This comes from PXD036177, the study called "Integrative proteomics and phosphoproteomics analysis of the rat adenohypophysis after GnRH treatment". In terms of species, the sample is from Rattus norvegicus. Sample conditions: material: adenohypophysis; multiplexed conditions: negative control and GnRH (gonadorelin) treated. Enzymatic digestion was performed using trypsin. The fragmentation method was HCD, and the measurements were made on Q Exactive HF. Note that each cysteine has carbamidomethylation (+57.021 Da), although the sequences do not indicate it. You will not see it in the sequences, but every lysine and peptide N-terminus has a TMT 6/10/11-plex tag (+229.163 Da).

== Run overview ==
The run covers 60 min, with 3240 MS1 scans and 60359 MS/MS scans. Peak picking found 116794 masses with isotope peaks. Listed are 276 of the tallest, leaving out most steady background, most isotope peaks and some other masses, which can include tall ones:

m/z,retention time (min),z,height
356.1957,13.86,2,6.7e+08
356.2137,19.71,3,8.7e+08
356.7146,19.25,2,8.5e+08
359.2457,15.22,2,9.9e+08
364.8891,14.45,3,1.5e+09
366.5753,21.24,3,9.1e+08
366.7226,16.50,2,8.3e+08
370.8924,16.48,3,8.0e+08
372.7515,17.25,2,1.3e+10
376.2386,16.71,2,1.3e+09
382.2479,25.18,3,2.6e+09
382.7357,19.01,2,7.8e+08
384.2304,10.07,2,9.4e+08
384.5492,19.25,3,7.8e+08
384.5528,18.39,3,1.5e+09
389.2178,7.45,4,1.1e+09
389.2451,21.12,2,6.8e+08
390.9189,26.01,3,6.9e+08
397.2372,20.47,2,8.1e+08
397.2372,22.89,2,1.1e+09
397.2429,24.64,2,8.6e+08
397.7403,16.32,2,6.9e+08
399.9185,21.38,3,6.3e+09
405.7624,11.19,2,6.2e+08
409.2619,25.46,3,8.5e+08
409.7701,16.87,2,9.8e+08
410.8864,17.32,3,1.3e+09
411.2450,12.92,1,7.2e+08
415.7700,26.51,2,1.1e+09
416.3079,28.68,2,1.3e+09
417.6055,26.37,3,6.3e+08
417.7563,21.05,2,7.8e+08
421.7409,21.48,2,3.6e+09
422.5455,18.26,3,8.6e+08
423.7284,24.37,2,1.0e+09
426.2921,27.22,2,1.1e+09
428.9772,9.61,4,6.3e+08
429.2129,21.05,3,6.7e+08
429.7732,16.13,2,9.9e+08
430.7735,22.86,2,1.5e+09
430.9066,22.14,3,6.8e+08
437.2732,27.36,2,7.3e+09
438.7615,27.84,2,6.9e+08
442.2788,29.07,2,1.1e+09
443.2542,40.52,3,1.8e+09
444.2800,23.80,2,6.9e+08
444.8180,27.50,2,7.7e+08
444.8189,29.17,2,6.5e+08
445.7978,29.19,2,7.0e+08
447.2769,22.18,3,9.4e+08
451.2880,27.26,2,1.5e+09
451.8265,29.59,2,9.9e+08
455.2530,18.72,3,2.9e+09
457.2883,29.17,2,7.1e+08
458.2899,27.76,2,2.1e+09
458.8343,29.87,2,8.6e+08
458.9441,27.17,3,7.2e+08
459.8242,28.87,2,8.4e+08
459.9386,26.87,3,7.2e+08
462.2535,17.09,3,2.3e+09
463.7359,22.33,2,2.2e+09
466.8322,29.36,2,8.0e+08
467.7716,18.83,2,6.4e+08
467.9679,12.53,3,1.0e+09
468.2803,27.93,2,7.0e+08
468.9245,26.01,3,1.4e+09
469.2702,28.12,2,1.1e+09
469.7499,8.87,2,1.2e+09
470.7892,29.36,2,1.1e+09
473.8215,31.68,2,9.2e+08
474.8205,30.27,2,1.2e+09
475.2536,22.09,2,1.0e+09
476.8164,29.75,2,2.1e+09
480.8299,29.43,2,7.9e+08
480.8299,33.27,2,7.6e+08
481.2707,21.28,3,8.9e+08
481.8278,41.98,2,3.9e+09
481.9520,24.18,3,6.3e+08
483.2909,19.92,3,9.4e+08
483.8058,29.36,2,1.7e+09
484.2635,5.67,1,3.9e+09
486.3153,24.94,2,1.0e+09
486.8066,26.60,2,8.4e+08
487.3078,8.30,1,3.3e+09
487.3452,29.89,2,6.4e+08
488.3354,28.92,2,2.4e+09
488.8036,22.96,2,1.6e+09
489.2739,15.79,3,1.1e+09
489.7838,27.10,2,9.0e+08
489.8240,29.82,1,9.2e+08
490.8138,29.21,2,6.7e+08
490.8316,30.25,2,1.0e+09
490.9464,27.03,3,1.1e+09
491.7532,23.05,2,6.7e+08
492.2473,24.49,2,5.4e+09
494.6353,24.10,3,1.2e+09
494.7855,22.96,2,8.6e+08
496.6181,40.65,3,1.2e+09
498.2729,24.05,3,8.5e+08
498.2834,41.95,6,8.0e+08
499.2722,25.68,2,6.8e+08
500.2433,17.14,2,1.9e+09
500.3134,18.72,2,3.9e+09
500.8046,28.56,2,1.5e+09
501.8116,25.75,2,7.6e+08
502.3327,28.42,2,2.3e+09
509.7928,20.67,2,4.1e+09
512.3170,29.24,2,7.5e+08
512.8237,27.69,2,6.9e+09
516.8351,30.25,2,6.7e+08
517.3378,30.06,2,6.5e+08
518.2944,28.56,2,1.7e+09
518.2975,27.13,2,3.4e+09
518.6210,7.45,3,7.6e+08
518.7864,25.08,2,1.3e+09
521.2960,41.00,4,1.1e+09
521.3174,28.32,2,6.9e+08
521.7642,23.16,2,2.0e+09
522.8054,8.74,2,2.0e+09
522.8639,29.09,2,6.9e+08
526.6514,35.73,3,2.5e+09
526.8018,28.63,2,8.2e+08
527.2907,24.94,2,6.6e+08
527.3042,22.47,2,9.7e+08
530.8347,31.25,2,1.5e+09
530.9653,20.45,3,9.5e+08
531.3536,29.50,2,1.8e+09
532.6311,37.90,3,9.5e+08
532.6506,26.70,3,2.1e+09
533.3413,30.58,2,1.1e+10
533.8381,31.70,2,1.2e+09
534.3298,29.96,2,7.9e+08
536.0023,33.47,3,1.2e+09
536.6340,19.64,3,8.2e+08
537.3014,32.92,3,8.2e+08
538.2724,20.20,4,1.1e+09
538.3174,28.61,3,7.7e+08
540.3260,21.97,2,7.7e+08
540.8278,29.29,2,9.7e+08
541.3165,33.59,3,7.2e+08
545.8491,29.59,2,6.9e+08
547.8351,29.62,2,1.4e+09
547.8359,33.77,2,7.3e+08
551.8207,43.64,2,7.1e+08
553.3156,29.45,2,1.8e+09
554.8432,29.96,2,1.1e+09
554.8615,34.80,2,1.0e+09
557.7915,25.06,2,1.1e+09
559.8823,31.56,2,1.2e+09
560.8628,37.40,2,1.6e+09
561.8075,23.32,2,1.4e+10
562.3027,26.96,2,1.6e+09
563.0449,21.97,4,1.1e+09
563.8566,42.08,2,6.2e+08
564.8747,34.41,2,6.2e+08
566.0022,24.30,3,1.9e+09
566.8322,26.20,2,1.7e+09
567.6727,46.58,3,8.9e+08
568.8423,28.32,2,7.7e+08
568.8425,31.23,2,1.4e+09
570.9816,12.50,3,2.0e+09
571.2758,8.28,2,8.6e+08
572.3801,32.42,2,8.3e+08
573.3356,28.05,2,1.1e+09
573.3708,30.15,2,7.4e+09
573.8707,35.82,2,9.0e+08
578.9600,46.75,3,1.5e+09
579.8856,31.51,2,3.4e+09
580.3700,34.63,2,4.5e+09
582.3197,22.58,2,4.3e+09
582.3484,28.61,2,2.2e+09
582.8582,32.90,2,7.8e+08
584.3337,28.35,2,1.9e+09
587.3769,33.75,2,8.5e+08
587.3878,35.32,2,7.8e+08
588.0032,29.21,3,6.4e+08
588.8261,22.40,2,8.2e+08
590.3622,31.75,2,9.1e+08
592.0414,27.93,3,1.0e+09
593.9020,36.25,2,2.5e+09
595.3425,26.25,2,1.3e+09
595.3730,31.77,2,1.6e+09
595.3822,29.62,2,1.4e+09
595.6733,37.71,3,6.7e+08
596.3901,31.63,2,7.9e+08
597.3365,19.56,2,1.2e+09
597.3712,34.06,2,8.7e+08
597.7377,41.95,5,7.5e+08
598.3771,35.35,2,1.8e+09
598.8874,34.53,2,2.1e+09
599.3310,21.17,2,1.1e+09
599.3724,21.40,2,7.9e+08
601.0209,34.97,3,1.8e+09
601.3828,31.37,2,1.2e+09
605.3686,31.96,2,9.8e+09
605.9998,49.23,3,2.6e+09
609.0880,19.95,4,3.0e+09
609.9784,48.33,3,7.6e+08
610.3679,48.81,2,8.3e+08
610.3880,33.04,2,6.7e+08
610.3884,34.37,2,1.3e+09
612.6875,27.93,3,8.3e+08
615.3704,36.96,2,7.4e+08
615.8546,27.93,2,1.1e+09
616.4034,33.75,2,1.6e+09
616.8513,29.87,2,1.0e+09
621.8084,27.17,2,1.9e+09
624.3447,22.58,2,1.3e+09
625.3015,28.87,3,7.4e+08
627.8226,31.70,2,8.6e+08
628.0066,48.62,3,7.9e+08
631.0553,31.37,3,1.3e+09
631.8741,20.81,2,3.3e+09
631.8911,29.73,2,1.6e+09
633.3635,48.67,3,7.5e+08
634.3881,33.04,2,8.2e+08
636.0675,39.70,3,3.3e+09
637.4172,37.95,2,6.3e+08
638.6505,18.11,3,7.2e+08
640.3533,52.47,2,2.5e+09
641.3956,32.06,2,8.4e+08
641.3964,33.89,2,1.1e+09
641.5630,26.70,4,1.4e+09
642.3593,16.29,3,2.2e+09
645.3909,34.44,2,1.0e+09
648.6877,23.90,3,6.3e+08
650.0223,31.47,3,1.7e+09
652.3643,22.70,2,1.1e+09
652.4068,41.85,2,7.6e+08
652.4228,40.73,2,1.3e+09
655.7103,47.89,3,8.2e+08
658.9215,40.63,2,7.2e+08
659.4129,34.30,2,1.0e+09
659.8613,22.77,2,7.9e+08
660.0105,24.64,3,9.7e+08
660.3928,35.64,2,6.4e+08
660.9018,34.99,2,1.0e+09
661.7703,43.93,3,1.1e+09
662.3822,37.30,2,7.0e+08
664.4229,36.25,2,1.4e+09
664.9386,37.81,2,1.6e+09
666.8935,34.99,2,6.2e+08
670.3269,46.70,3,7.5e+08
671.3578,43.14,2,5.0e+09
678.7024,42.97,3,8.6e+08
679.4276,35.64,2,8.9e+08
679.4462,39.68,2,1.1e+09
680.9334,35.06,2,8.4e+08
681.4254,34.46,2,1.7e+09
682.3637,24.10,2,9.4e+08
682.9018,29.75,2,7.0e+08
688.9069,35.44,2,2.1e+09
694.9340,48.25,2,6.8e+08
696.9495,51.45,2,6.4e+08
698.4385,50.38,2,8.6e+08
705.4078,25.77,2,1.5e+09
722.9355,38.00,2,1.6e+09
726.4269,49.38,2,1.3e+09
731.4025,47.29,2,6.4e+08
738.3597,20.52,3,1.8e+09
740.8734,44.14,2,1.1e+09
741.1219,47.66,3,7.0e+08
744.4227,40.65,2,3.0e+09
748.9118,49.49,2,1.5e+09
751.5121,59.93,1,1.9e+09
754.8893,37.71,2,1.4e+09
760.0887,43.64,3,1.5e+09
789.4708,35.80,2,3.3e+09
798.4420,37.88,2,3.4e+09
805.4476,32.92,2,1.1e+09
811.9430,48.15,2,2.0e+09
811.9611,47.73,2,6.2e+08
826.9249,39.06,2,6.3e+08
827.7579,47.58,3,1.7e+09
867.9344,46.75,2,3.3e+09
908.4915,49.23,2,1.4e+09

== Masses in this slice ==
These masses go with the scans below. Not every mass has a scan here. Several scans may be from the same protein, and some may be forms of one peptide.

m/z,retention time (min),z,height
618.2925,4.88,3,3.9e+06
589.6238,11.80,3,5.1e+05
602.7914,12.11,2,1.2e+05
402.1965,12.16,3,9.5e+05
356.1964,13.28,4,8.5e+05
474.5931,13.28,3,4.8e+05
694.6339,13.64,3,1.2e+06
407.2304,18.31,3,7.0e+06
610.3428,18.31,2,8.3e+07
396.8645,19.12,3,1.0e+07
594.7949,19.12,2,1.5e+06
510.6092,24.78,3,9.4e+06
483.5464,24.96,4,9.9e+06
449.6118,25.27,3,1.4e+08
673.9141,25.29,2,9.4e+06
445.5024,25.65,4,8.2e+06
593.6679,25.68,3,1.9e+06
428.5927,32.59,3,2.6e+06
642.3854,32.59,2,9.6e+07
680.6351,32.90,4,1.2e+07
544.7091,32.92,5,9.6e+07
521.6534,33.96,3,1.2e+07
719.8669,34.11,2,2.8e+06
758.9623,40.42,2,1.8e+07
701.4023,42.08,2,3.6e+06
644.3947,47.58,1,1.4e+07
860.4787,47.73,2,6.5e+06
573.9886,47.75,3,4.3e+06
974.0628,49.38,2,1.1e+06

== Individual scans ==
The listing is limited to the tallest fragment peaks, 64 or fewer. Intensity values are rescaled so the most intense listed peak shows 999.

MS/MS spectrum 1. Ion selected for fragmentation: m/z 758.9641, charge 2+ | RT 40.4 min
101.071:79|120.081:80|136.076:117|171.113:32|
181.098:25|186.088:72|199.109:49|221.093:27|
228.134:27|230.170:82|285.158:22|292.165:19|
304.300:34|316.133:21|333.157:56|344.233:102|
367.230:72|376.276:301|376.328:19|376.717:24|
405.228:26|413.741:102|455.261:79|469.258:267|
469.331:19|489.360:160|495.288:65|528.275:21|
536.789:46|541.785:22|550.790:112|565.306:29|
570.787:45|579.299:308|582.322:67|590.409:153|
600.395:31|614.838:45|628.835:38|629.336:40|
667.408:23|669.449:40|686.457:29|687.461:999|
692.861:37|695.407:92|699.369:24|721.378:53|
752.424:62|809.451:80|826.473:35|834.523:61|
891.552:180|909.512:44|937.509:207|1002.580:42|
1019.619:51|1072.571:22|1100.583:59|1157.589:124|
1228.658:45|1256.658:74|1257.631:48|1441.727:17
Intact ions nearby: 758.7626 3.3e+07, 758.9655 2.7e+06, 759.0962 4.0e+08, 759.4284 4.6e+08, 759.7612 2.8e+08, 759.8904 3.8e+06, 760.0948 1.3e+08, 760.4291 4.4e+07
Match: no peptide assigned
A peptide near this m/z would explain some peaks: HQSLGGQYGVQGFPTIK, 3+, precursor 759.10. Ions: 376.28: y(1) | 489.36: y(2) | 495.29: b(2) | 582.32: b(3) | 590.41: y(3) | 687.46: y(4) | 695.41: b(4) | 752.42: b(5) | 809.45: b(6) | 834.52: y(5) | 891.55: y(6) | 937.51: b(7) | 1157.59: b(9) | 1256.66: b(10)

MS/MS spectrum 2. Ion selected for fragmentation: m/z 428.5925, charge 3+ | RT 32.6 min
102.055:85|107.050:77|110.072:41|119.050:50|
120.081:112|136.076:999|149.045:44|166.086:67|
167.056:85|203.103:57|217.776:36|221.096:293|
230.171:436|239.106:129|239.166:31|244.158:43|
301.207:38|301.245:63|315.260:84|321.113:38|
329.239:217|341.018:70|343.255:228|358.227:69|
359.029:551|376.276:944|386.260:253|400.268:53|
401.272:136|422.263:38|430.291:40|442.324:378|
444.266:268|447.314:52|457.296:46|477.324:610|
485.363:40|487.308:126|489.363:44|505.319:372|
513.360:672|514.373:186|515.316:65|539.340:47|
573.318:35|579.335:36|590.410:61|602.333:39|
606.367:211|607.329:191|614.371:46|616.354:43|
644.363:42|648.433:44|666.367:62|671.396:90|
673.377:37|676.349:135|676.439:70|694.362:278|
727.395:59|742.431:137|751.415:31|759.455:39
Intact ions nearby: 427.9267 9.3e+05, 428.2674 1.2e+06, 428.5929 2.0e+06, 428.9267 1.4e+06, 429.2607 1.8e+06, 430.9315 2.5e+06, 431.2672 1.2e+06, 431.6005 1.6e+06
Match: VDYSITK
Estimated probability: 98%
Source protein: Transformer 2 alpha (Tra2a, A0A8J8Y9E0)
Peak annotations: 136.08: Y immonium | 230.17: whole tag | 239.17: y(2)^2 | 301.25: a(1) | 329.24: b(1) | 376.28: y(1) | 444.27: b(2) | 477.32: y(2) | 579.34: a(3) | 590.41: y(3) | 607.33: b(3) | 666.37: a(4) | 676.35: b(4)-H2O | 694.36: b(4)

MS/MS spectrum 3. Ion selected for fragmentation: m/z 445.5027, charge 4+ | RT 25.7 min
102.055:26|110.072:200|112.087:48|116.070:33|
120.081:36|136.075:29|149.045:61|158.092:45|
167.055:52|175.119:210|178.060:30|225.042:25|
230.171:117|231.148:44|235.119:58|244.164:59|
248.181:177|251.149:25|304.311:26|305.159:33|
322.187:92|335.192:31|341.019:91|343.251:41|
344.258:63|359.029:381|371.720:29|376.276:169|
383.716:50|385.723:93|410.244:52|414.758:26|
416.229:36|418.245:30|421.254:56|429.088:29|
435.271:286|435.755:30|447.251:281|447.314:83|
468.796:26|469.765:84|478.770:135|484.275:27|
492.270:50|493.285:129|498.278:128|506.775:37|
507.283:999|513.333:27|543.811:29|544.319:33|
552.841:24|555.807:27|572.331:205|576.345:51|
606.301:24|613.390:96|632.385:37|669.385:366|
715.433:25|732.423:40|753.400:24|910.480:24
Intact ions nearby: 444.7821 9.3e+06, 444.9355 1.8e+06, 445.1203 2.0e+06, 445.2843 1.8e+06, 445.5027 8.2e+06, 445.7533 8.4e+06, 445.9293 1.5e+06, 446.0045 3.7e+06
Match: REPSAVSGPPHLFR
Estimated probability: 99%
Source protein: BAI1-associated protein 3 (Baiap3, A0ABK0LCH6)
Peak annotations: 102.06: E immonium | 110.07: H immonium | 112.09: R-NH3 immonium | 120.08: F immonium | 158.09: y(1)-NH3 | 175.12: y(1) | 230.17: whole tag | 235.12: internal PH | 251.15: internal HL | 305.16: y(2)-NH3 | 322.19: y(2) | 335.19: y(5)^2 | 383.72: y(6)^2 | 385.72: b(5)^2 | 418.25: y(3)-NH3 | 435.27: y(3) | 469.77: b(7)-H2O^2 | 478.77: b(7)^2 | 498.28: b(2)-NH3 | 507.28: b(8)^2 | 555.81: b(9)^2 | 572.33: y(4) | 669.39: y(5) | 753.40: b(5)-NH3 | 910.48: y(8)

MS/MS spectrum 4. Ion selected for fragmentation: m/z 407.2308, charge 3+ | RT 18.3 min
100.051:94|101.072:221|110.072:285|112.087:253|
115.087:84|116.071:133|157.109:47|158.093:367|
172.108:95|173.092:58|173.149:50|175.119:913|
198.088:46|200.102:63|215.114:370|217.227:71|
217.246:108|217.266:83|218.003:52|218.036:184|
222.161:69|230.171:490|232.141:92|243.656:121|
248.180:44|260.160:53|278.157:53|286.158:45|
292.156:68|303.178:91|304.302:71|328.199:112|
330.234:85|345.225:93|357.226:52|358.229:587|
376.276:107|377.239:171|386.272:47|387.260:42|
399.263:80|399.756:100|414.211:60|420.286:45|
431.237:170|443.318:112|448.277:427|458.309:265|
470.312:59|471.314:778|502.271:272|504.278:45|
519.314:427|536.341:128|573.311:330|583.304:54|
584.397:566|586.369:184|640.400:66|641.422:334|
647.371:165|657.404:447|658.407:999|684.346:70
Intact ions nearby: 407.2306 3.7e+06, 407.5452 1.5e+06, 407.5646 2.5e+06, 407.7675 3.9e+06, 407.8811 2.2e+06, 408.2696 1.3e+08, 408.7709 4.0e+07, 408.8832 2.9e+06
Match: FAAQAAQQR
Estimated probability: 99%
Source protein: Copine-1 (Cpne1, D4A1R8)
Peak annotations: 101.07: Q immonium | 112.09: R-NH3 immonium | 157.11: y(1)-H2O | 158.09: y(1)-NH3 | 175.12: y(1) | 230.17: whole tag | 303.18: y(2) | 377.24: b(1) | 414.21: y(3)-NH3 | 420.29: a(2) | 431.24: y(3) | 448.28: b(2) | 502.27: y(4) | 519.31: b(3) | 573.31: y(5) | 647.37: b(4) | 684.35: y(6)-NH3

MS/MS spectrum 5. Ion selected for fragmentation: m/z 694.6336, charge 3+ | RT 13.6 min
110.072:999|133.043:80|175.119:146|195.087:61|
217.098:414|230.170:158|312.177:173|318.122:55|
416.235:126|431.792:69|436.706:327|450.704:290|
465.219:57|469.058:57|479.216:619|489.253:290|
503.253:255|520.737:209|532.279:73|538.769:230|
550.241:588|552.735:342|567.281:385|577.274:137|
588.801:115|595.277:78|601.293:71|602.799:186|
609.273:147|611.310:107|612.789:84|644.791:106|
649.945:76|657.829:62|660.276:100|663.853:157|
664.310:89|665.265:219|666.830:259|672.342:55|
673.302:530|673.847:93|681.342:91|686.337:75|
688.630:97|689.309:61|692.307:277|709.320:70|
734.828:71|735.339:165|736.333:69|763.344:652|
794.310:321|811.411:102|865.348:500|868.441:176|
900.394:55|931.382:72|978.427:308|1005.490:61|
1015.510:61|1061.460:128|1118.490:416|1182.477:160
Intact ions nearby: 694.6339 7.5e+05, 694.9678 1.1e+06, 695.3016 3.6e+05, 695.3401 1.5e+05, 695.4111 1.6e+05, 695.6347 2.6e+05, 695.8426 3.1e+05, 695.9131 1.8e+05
Match: ACACAHGM[+15.9949]LAEDGASCR
Estimated probability: 99%
Source protein: Prolow-density lipoprotein receptor-related protein 1 (Lrp1, G3V928)
Peak annotations: 110.07: H immonium | 133.04: C(cam) immonium | 175.12: y(1) | 195.09: internal HG | 230.17: whole tag | 318.12: y(2)-NH3 | 450.70: b(6)^2 | 479.22: b(7)^2 | 532.28: b(3) | 550.24: y(5) | 552.74: b(8)^2 | 609.27: b(9)^2 | 644.79: b(10)^2 | 660.28: y(12)^2 | 664.31: a(4) | 665.27: y(6) | 673.30: parent-CH4SO^3 | 688.63: parent-H2O^3 | 692.31: b(4) | 709.32: b(11)^2 | 763.34: b(5) | 794.31: y(7) | 865.35: y(8) | 900.39: b(6) | 978.43: y(9) | 1118.49: y(11)-CH4SO | 1182.48: y(11)

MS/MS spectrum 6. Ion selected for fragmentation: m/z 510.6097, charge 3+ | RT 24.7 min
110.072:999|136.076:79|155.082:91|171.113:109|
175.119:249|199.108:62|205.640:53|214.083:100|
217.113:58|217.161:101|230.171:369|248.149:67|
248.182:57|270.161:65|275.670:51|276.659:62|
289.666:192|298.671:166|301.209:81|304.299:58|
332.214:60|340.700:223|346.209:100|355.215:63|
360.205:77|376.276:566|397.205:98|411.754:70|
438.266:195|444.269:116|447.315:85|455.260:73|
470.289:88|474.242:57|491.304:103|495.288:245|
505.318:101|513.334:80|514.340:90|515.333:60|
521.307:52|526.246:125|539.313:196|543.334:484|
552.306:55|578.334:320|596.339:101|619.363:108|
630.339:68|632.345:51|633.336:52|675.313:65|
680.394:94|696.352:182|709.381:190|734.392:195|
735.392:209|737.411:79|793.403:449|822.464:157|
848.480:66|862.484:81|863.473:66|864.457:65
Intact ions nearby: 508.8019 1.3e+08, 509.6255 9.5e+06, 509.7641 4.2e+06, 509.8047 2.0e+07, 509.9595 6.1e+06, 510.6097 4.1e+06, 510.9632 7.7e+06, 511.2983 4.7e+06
Match: AHTPTPGIYMGR
Estimated probability: 99%
Source protein: Transformer 2 alpha (Tra2a, A0A8J8Y9E0)
Peak annotations: 110.07: H immonium | 136.08: Y immonium | 175.12: y(1) | 230.17: whole tag | 270.16: b(3)^2 | 301.21: b(1) | 360.21: b(5)-H2O^2 | 397.21: y(7)^2 | 438.27: b(2) | 521.31: b(3)-H2O | 526.25: y(4) | 539.31: b(3) | 696.35: y(6) | 737.41: b(5) | 793.40: y(7)

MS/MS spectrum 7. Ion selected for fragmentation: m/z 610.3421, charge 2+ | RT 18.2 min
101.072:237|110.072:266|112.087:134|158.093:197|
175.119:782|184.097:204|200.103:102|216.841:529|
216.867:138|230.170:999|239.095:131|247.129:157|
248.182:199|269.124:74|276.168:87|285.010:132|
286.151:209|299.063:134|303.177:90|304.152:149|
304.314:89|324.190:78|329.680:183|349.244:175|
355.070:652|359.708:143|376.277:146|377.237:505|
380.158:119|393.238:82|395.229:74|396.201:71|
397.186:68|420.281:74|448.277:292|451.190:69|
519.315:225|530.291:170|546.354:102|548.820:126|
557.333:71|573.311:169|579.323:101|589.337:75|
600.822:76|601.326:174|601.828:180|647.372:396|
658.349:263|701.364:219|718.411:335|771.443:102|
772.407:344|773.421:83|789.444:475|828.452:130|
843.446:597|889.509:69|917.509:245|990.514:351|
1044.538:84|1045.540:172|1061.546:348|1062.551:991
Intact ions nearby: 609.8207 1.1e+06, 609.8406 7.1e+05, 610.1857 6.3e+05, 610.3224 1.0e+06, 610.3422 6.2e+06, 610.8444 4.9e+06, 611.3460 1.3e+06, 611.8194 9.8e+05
Same neutral mass as scan 4, in a different charge state and at about the same time. Recurring here: that scan's b(1), b(2), b(3), b(4), y(1), y(2) and y(5).
Match: FAAQAAQQR
Estimated probability: 99%
Source protein: Copine-1 (Cpne1, D4A1R8)
Peak annotations: 101.07: Q immonium | 112.09: R-NH3 immonium | 158.09: y(1)-NH3 | 175.12: y(1) | 200.10: internal AQ | 230.17: whole tag | 286.15: y(2)-NH3 | 303.18: y(2) | 349.24: a(1) | 377.24: b(1) | 420.28: a(2) | 448.28: b(2) | 519.32: b(3) | 573.31: y(5) | 601.83: parent-NH3^2 | 647.37: b(4) | 701.36: y(6) | 718.41: b(5) | 771.44: b(6)-H2O | 772.41: y(7) | 789.44: b(6) | 843.45: y(8) | 889.51: a(7) | 917.51: b(7)

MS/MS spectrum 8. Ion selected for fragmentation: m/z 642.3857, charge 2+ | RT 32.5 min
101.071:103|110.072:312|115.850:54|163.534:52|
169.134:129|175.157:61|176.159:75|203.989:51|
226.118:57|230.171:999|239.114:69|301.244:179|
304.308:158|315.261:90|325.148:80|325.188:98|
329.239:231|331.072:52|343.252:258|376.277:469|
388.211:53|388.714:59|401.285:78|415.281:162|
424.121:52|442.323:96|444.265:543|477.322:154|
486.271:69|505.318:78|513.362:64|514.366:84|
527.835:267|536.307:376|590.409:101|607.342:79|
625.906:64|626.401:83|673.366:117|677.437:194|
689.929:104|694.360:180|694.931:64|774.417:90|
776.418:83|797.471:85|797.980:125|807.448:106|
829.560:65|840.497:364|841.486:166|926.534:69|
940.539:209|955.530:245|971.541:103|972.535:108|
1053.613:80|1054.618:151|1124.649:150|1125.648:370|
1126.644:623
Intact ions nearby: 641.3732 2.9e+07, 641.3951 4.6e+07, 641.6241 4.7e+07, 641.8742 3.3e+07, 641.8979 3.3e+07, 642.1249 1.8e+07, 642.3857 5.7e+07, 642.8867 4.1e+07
Same neutral mass as scan 2, in a different charge state and at about the same time. The peaks in common include that scan's b(1), b(2), b(4), y(1), y(2) and y(3).
Match: VDYSITK
Estimated probability: 99%
Source protein: Transformer 2 alpha (Tra2a, A0A8J8Y9E0)
Peak annotations: 230.17: whole tag | 301.24: a(1) | 329.24: b(1) | 376.28: y(1) | 444.27: b(2) | 477.32: y(2) | 590.41: y(3) | 677.44: y(4) | 694.36: b(4) | 807.45: b(5) | 840.50: y(5) | 955.53: y(6)

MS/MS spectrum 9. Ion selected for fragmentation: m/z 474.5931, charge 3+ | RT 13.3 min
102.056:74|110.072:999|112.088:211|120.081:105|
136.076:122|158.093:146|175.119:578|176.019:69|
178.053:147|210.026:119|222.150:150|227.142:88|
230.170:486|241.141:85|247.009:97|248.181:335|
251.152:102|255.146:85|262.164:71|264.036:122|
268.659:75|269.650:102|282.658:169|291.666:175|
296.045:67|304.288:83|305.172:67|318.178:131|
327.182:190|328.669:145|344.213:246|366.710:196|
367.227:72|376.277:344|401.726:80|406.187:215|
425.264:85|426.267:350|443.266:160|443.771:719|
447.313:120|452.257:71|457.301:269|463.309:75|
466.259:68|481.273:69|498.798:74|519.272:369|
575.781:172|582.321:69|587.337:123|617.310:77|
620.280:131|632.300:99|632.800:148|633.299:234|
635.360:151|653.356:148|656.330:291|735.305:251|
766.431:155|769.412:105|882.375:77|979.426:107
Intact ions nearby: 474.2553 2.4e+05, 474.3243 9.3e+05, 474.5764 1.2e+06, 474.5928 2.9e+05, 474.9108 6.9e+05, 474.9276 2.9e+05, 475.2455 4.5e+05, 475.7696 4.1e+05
Match: GGHTALHLACR
Estimated probability: 99%
Source protein: NF-kappa-B inhibitor beta (Nfkbib, Q9JIA3)
Peak annotations: 110.07: H immonium | 112.09: R-NH3 immonium | 158.09: y(1)-NH3 | 175.12: y(1) | 230.17: whole tag | 241.14: b(3)^2 | 282.66: b(4)-H2O^2 | 291.67: b(4)^2 | 318.18: b(5)-H2O^2 | 327.18: b(5)^2 | 328.67: y(5)^2 | 344.21: b(2) | 406.19: y(3) | 452.26: b(7)^2 | 481.27: b(3) | 519.27: y(4) | 582.32: b(4) | 653.36: b(5) | 656.33: y(5) | 769.41: y(6)

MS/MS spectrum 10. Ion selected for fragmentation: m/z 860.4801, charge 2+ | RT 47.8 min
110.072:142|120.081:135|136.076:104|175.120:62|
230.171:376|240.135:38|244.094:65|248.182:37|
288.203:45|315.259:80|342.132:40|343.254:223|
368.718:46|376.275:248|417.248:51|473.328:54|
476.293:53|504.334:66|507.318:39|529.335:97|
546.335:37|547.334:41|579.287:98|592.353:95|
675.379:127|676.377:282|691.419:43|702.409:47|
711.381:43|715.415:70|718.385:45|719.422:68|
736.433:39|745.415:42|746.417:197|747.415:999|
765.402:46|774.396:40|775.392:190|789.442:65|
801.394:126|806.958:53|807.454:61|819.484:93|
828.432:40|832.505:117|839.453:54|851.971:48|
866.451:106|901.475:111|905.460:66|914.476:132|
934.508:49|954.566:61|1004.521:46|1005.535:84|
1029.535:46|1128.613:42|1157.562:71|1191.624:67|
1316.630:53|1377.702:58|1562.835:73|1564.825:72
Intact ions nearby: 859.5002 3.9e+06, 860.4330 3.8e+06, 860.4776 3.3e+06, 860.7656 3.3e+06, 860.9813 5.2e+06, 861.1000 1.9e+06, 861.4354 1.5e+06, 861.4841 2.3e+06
Match: LWWADQVSEK
Estimated probability: 99%
Source protein: Prolow-density lipoprotein receptor-related protein 1 (Lrp1, G3V928)
Peak annotations: 230.17: whole tag | 315.26: a(1) | 343.25: b(1) | 376.28: y(1) | 529.34: b(2) | 592.35: y(3) | 691.42: y(4) | 715.42: b(3) | 819.48: y(5) | 851.97: parent-NH3^2 | 901.48: b(5) | 934.51: y(6) | 1005.54: y(7) | 1029.54: b(6) | 1128.61: b(7) | 1191.62: y(8) | 1377.70: y(9)
Further peaks fit a co-eluting peptide: ILMDSPEDADIFHTEEMK, 3+, precursor 860.43. Ions: 507.32: y(2) | 702.41: b(4) | 765.40: y(4) | 789.44: b(5) | 866.45: y(5) | 1316.63: b(10)

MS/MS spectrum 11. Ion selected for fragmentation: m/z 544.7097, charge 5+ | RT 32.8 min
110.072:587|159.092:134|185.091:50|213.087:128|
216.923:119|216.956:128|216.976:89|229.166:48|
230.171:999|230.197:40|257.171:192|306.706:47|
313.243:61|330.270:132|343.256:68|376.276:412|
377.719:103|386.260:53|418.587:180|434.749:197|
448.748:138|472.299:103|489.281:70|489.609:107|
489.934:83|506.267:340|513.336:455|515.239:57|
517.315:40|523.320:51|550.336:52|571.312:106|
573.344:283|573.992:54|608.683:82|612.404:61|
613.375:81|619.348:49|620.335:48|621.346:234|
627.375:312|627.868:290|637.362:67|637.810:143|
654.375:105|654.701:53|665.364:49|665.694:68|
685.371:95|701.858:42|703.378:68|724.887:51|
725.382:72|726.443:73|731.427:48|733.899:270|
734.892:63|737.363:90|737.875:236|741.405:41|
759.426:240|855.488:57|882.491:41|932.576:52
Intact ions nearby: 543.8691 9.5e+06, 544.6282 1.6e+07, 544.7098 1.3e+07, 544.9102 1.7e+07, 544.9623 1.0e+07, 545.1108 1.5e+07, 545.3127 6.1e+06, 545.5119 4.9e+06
Match: IETWHKPDLGTQENVHK
Estimated probability: 99%
Source protein: Phosphatidylinositol transfer protein alpha isoform (Pitpna, P16446)
Peak annotations: 110.07: H immonium | 159.09: W immonium | 185.09: internal PD-CO | 213.09: internal PD | 230.17: whole tag | 257.17: y(2)^2 | 306.71: y(3)^2 | 343.26: b(1) | 376.28: y(1) | 418.59: b(6)^3 | 448.75: b(5)^2 | 472.30: b(2) | 489.28: b(8)^3 | 513.34: y(2) | 571.31: y(8)^2 | 573.34: b(3) | 608.68: y(12)^3 | 612.40: y(3) | 619.35: y(9)-NH3^2 | 627.38: b(6)^2 | 654.38: y(13)^3 | 665.36: b(13)^3 | 665.69: b(13)^3 iso1 | 685.37: y(10)^2 | 703.38: b(14)^3 | 725.38: y(11)-NH3^2 | 726.44: y(4) | 731.43: a(4) | 733.90: y(11)^2 | 741.41: b(4)-H2O | 759.43: b(4) | 855.49: y(5)

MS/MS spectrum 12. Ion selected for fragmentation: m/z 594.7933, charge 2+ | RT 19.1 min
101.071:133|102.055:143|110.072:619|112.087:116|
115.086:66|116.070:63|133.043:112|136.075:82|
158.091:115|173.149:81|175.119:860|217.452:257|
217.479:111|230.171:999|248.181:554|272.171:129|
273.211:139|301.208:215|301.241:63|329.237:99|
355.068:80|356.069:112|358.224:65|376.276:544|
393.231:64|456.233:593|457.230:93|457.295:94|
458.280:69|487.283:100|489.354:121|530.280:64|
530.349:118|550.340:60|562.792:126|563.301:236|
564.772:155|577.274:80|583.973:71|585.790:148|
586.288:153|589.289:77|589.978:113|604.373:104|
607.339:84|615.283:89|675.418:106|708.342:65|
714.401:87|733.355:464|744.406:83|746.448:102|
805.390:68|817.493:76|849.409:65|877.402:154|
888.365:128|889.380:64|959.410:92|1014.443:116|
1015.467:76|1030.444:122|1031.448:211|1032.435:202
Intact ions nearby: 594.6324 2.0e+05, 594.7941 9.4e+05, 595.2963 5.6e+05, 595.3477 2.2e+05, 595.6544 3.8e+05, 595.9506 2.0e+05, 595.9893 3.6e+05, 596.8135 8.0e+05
Match: AWMDGSHR
Estimated probability: 95%
Source protein: Prolow-density lipoprotein receptor-related protein 1 (Lrp1, G3V928)
Peak annotations: 110.07: H immonium | 112.09: R-NH3 immonium | 158.09: y(1)-NH3 | 175.12: y(1) | 230.17: whole tag | 273.21: a(1) | 301.21: b(1) | 456.23: y(4) | 487.28: b(2) | 585.79: parent-H2O^2 | 586.29: parent-H2O^2 iso1 | 733.36: b(4) | 849.41: a(6) | 877.40: b(6)

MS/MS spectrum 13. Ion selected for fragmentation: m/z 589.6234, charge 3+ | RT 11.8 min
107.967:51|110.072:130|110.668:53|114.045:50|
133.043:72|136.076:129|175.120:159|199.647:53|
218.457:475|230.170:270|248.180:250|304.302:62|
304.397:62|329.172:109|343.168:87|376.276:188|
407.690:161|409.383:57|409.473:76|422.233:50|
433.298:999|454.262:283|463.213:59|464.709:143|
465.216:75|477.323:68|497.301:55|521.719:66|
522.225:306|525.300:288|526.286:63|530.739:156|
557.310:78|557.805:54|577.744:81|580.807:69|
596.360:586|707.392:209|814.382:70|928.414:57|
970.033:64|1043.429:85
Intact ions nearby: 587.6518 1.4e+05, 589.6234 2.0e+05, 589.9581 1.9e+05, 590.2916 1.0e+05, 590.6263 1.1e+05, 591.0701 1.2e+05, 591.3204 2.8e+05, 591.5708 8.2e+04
Match: SHACENDQYGK
Estimated probability: 99%
Source protein: Prolow-density lipoprotein receptor-related protein 1 (Lrp1, G3V928)
Peak annotations: 110.07: H immonium | 133.04: C(cam) immonium | 136.08: Y immonium | 230.17: whole tag | 343.17: b(4)^2 | 376.28: y(1) | 407.69: b(5)^2 | 433.30: y(2) | 454.26: b(2) | 464.71: b(6)^2 | 497.30: a(3) | 522.23: b(7)^2 | 525.30: b(3) | 577.74: b(8)-NH3^2 | 596.36: y(3) | 707.39: y(4)-NH3 | 928.41: b(6)

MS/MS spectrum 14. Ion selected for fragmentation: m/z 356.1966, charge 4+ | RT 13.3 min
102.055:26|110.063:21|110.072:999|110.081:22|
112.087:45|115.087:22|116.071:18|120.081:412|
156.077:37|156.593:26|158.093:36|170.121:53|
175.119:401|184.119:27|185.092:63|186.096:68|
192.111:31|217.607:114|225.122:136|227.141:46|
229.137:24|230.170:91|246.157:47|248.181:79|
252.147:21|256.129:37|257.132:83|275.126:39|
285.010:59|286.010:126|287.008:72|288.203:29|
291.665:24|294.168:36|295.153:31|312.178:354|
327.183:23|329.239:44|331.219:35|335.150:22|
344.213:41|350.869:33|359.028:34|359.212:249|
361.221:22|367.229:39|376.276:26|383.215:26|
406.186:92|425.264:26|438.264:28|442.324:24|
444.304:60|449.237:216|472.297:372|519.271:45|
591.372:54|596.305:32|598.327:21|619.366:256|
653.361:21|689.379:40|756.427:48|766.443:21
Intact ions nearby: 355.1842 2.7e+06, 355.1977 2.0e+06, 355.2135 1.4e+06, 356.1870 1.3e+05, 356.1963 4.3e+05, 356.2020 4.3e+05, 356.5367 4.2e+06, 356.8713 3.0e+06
Same neutral mass as scan 9, at another charge and at about the same time. The peaks in common include scan 9's b(2), b(4)^2, b(5), b(5)^2, y(1), y(3) and y(4).
Match: GGHTALHLACR
Estimated probability: 99%
Source protein: NF-kappa-B inhibitor beta (Nfkbib, Q9JIA3)
Peak annotations: 110.07: H immonium | 112.09: R-NH3 immonium | 158.09: y(1)-NH3 | 175.12: y(1) | 230.17: whole tag | 291.67: b(4)^2 | 327.18: b(5)^2 | 335.15: y(2) | 344.21: b(2) | 406.19: y(3) | 519.27: y(4) | 653.36: b(5) | 766.44: b(6)

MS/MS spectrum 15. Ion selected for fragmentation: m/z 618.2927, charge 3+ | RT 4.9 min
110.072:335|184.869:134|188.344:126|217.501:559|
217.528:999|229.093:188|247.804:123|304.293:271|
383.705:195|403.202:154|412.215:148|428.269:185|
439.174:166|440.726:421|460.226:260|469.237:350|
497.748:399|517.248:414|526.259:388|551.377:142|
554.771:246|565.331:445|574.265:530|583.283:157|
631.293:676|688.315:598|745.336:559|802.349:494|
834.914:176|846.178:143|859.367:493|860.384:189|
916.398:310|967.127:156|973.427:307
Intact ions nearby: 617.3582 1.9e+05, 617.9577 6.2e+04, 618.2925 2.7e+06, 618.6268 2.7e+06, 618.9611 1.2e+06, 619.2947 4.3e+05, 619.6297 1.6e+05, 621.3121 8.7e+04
Match: PTHSGGGGGGGGGGGGGGGGGGR
Estimated probability: 99%
Source protein: Transformer 2 alpha (Tra2a, A0A8J8Y9E0)
Peak annotations: 110.07: H immonium | 229.09: internal GGGG | 383.71: b(6)^2 | 403.20: y(5) | 412.22: b(7)^2 | 428.27: b(2) | 440.73: b(8)^2 | 460.23: y(6) | 469.24: b(9)^2 | 497.75: b(10)^2 | 517.25: y(7) | 526.26: b(11)^2 | 554.77: b(12)^2 | 565.33: b(3) | 574.27: y(8) | 583.28: b(13)^2 | 631.29: y(9) | 688.32: y(10) | 745.34: y(11) | 802.35: y(12) | 859.37: y(13) | 916.40: y(14) | 973.43: y(15)

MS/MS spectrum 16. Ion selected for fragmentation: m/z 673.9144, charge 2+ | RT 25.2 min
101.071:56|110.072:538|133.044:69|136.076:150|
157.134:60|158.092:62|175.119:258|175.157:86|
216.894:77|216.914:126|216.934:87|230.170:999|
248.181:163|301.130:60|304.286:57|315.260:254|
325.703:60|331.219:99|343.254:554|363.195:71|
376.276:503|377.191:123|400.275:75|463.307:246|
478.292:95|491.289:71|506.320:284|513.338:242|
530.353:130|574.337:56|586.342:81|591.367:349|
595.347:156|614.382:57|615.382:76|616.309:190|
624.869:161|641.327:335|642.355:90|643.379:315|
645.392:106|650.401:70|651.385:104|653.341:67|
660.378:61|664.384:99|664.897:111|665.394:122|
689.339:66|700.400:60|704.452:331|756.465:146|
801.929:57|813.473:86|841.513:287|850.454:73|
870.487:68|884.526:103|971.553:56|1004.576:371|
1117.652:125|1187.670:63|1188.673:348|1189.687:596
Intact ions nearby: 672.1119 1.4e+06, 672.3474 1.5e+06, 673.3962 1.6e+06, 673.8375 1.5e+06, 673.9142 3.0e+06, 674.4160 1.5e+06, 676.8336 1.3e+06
Match: IYHLQSK
Estimated probability: 99%
Source protein: Phosphatidylinositol transfer protein alpha isoform (Pitpna, P16446)
Peak annotations: 101.07: Q immonium | 110.07: H immonium | 136.08: Y immonium | 230.17: whole tag | 301.13: internal YH | 315.26: a(1) | 343.25: b(1) | 376.28: y(1) | 463.31: y(2) | 506.32: b(2) | 574.34: y(3)-NH3 | 591.37: y(3) | 615.38: a(3) | 643.38: b(3) | 704.45: y(4) | 756.47: b(4) | 841.51: y(5) | 884.53: b(5) | 971.55: b(6) | 1004.58: y(6)

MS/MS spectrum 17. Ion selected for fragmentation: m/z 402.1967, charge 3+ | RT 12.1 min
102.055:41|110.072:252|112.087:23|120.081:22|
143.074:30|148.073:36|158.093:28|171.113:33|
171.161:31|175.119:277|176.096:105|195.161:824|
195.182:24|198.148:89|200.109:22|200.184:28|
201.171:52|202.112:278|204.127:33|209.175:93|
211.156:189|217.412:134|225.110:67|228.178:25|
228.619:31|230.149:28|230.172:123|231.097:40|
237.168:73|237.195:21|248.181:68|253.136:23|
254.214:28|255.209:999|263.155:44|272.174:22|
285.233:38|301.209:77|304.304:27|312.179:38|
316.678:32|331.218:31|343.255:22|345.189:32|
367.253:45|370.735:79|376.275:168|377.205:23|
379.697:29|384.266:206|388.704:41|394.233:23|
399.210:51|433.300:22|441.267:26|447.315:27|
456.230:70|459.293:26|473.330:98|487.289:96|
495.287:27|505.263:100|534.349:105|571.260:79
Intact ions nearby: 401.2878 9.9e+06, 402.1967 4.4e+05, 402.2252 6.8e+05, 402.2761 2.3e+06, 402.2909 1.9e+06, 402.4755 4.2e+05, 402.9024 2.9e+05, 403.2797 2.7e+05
Relative to scan 12, this peptide measures about 16.00 Da heavier. Recurring here: that scan's b(1), b(2), y(1) and y(4).
Match: AWM[+15.9949]DGSHR
Estimated probability: 99%
Source protein: Prolow-density lipoprotein receptor-related protein 1 (Lrp1, G3V928)
Peak annotations: 110.07: H immonium | 112.09: R-NH3 immonium | 158.09: y(1)-NH3 | 175.12: y(1) | 200.11: y(3)^2 | 228.62: y(4)^2 | 230.17: whole tag | 301.21: b(1) | 312.18: y(2) | 399.21: y(3) | 456.23: y(4) | 459.29: a(2) | 487.29: b(2) | 571.26: y(5)

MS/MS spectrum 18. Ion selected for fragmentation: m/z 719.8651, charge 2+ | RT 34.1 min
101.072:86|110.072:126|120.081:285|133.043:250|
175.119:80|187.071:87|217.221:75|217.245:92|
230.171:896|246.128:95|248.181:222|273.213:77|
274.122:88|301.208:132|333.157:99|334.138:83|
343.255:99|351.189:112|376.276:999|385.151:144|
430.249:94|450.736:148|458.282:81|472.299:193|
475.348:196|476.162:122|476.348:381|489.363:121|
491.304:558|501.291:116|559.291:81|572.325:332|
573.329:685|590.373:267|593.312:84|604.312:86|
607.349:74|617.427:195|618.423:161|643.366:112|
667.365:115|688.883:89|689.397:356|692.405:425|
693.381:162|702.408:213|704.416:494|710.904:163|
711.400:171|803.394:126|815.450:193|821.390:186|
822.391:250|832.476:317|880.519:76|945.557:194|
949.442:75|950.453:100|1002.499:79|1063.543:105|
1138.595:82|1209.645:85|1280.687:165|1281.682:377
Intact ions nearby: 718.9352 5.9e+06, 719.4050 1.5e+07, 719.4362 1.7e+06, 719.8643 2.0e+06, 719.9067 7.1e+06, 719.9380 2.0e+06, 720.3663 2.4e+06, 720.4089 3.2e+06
Match: none found

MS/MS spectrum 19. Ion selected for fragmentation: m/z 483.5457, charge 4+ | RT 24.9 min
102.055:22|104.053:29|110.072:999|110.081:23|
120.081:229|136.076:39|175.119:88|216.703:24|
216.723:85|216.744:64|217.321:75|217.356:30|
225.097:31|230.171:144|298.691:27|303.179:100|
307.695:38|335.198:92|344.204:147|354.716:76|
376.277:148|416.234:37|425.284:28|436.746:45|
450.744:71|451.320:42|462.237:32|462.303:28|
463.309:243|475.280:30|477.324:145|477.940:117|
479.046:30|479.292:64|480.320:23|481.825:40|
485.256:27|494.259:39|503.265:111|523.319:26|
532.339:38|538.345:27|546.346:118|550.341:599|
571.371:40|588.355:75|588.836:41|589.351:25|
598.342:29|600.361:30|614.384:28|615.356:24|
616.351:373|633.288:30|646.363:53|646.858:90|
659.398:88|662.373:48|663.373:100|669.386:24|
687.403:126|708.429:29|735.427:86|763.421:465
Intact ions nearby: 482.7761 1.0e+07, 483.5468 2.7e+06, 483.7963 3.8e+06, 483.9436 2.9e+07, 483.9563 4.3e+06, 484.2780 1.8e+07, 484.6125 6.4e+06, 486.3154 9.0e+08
Match: KVYLEPEHTK
Estimated probability: 98%
Source protein: MOB kinase activator 2 (Mob2, A0ABK0LBN8)
Peak annotations: 102.06: E immonium | 110.07: H immonium | 136.08: Y immonium | 230.17: whole tag | 298.69: y(3)-H2O^2 | 307.70: y(3)^2 | 376.28: y(1) | 425.28: b(3)^2 | 477.32: y(2) | 479.05: parent-H2O^4 | 479.29: parent-NH3^4 | 481.83: b(4)^2 | 546.35: b(5)^2 | 614.38: y(3) | 659.40: b(7)^2

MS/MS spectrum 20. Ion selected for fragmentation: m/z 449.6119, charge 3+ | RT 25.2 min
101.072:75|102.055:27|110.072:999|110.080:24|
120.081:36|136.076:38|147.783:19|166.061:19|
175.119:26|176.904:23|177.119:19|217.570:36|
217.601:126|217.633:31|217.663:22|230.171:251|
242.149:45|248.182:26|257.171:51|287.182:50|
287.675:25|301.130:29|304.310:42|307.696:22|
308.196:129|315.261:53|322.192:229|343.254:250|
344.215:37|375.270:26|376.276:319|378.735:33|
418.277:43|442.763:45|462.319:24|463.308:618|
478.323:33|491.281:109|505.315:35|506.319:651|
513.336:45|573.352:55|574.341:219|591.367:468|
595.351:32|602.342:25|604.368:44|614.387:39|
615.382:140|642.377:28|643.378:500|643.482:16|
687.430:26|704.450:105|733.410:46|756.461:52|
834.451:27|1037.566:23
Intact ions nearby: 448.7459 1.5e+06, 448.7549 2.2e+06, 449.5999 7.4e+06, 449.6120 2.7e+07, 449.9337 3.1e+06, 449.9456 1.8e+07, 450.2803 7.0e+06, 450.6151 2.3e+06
The same neutral mass as scan 16, at another charge and at about the same time. Recurring here: that scan's b(1), b(2), b(3), b(4), y(1), y(2), y(3) and y(4).
Match: IYHLQSK
Estimated probability: 99%
Source protein: Phosphatidylinositol transfer protein alpha isoform (Pitpna, P16446)
Peak annotations: 101.07: Q immonium | 110.07: H immonium | 136.08: Y immonium | 230.17: whole tag | 242.15: internal LQ | 287.18: y(3)-H2O^2 | 287.68: y(3)-NH3^2 | 301.13: internal YH | 315.26: a(1) | 322.19: b(3)^2 | 343.25: b(1) | 344.22: y(4)-NH3^2 | 376.28: y(1) | 378.74: b(4)^2 | 442.76: b(5)^2 | 463.31: y(2) | 478.32: a(2) | 506.32: b(2) | 573.35: y(3)-H2O | 574.34: y(3)-NH3 | 591.37: y(3) | 615.38: a(3) | 643.38: b(3) | 687.43: y(4)-NH3 | 704.45: y(4) | 756.46: b(4)
Further peaks fit a co-eluting peptide: NFIETHK, 3+, precursor 449.60. Ions: 491.28: b(2) | 513.34: y(2) | 604.37: b(3) | 614.39: y(3) | 733.41: b(4) | 834.45: b(5)

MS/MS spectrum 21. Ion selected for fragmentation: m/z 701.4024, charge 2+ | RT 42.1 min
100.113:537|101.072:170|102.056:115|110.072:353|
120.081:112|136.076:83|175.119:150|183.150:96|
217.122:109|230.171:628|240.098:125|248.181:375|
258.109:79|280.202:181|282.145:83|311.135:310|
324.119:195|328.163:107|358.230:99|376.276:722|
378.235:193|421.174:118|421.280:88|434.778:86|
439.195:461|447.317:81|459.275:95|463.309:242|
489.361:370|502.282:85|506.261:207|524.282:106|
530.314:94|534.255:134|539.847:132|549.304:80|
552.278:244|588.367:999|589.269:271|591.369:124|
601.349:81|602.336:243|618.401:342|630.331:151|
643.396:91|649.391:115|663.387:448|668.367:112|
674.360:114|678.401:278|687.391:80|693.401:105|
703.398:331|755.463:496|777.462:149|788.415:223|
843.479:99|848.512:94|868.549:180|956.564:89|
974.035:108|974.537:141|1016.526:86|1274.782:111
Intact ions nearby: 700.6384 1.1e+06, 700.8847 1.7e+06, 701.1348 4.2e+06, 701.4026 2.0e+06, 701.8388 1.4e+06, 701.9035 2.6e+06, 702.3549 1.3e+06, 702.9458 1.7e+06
Match: no reliable match

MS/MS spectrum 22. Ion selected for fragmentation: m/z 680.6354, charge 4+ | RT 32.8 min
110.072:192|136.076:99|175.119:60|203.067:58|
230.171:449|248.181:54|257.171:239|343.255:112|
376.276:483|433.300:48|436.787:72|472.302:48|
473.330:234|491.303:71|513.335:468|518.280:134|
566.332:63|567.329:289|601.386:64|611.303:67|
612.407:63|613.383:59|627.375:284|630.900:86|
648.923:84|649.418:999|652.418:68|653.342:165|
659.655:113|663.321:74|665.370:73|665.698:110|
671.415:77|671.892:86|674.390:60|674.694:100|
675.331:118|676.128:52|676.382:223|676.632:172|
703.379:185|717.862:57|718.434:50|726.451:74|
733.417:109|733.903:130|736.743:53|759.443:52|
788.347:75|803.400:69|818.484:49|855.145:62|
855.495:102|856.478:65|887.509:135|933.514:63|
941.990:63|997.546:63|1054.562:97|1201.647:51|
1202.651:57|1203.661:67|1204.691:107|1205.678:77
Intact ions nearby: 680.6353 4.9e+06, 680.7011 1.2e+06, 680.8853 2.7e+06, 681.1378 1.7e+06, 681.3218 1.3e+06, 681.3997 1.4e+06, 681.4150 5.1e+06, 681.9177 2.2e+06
The same neutral mass as scan 11, at another charge and at about the same time. Shared peaks include that scan's b(14)^3, y(1), y(2), y(2)^2, y(3), y(4), y(5) and y(11)^2.
Match: IETWHKPDLGTQENVHK
Estimated probability: 99%
Source protein: Phosphatidylinositol transfer protein alpha isoform (Pitpna, P16446)
Peak annotations: 110.07: H immonium | 230.17: whole tag | 257.17: y(2)^2 | 343.26: b(1) | 376.28: y(1) | 472.30: b(2) | 513.34: y(2) | 612.41: y(3) | 627.38: b(6)^2 | 665.37: b(13)^3 | 676.13: parent-H2O^4 | 676.38: parent-NH3^4 | 676.63: parent-NH3^4 iso1 | 703.38: b(14)^3 | 726.45: y(4) | 733.42: b(8)^2 | 733.90: y(11)^2 | 855.50: y(5) | 997.55: b(13)^2 | 1054.56: b(14)^2

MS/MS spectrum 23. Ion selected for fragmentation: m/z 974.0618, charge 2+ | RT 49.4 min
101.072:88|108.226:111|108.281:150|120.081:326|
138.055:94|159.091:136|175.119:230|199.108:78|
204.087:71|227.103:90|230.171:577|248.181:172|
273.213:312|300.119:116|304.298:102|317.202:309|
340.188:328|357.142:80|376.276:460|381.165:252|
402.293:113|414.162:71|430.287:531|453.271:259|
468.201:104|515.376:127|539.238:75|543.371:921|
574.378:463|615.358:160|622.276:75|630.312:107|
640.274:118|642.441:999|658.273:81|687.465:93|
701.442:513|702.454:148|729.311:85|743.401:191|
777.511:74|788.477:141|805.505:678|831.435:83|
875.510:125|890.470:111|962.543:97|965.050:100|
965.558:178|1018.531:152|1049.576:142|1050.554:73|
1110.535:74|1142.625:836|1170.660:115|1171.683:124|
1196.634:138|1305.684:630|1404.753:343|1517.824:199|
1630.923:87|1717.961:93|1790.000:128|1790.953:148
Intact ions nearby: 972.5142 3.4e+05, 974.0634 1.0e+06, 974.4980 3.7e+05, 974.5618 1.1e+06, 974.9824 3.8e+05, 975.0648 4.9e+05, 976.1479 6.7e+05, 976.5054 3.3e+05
Match: SLLVYPTLSEALQQR
Estimated probability: 99%
Source protein: BAI1-associated protein 3 (Baiap3, A0ABK0LCH6)
Peak annotations: 101.07: Q immonium | 175.12: y(1) | 199.11: internal PT | 230.17: whole tag | 317.20: b(1) | 402.29: a(2) | 430.29: b(2) | 515.38: a(3) | 543.37: b(3) | 615.36: y(5) | 642.44: b(4) | 777.51: a(5) | 805.51: b(5) | 831.44: y(7) | 965.05: parent-H2O^2 | 965.56: parent-NH3^2 | 1142.63: y(10) | 1305.68: y(11) | 1404.75: y(12) | 1517.82: y(13) | 1630.92: y(14)

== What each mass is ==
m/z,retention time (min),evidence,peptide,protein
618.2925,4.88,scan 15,PTHSGGGGGGGGGGGGGGGGGGR,Tra2a
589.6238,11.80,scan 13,SHACENDQYGK,Lrp1
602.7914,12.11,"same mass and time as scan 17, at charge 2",AWM[+15.9949]DGSHR,Lrp1
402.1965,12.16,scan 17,AWM[+15.9949]DGSHR,Lrp1
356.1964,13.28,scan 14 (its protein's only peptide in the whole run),GGHTALHLACR,Nfkbib (rests on one peptide)
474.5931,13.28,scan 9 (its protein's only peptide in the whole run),GGHTALHLACR,Nfkbib (rests on one peptide)
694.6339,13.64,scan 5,ACACAHGM[+15.9949]LAEDGASCR,Lrp1
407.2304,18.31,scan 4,FAAQAAQQR,Cpne1
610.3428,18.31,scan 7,FAAQAAQQR,Cpne1
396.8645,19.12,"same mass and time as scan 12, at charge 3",AWMDGSHR,Lrp1
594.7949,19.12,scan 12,AWMDGSHR,Lrp1
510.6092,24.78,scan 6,AHTPTPGIYMGR,Tra2a
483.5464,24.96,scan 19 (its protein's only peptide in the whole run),KVYLEPEHTK,Mob2 (rests on one peptide)
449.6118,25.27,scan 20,IYHLQSK,Pitpna
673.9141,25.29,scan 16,IYHLQSK,Pitpna
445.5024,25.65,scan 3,REPSAVSGPPHLFR,Baiap3
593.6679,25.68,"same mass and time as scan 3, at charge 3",REPSAVSGPPHLFR,Baiap3
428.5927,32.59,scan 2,VDYSITK,Tra2a
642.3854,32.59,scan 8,VDYSITK,Tra2a
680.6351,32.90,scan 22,IETWHKPDLGTQENVHK,Pitpna
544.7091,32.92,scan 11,IETWHKPDLGTQENVHK,Pitpna
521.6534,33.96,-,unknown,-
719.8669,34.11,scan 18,unknown,-
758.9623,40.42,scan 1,unknown,-
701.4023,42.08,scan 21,unknown,-
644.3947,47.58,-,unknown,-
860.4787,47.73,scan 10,LWWADQVSEK,Lrp1
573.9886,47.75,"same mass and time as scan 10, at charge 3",LWWADQVSEK,Lrp1
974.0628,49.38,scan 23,SLLVYPTLSEALQQR,Baiap3

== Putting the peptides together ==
- Scans 2, 6, 8 and 15: 3 peptides of Transformer 2 alpha (Tra2a, A0A8J8Y9E0). These scans cover residues 217-223 and 225-259 of its 309 residues.
- Scans 3 and 23: 2 peptides of BAI1-associated protein 3 (Baiap3, A0ABK0LCH6). These scans cover residues 1152-1165 and 1272-1286 of its 1405 residues.
- Scans 5, 10, 12, 13 and 17: 4 peptides of Prolow-density lipoprotein receptor-related protein 1 (Lrp1, G3V928). These scans cover residues 476-486, 683-690, 1800-1809 and 2180-2196 of its 4545 residues.
- Scans 11, 16, 20 and 22: 2 peptides of Phosphatidylinositol transfer protein alpha isoform (Pitpna, P16446). These scans cover residues 62-68 and 112-128 of its 271 residues.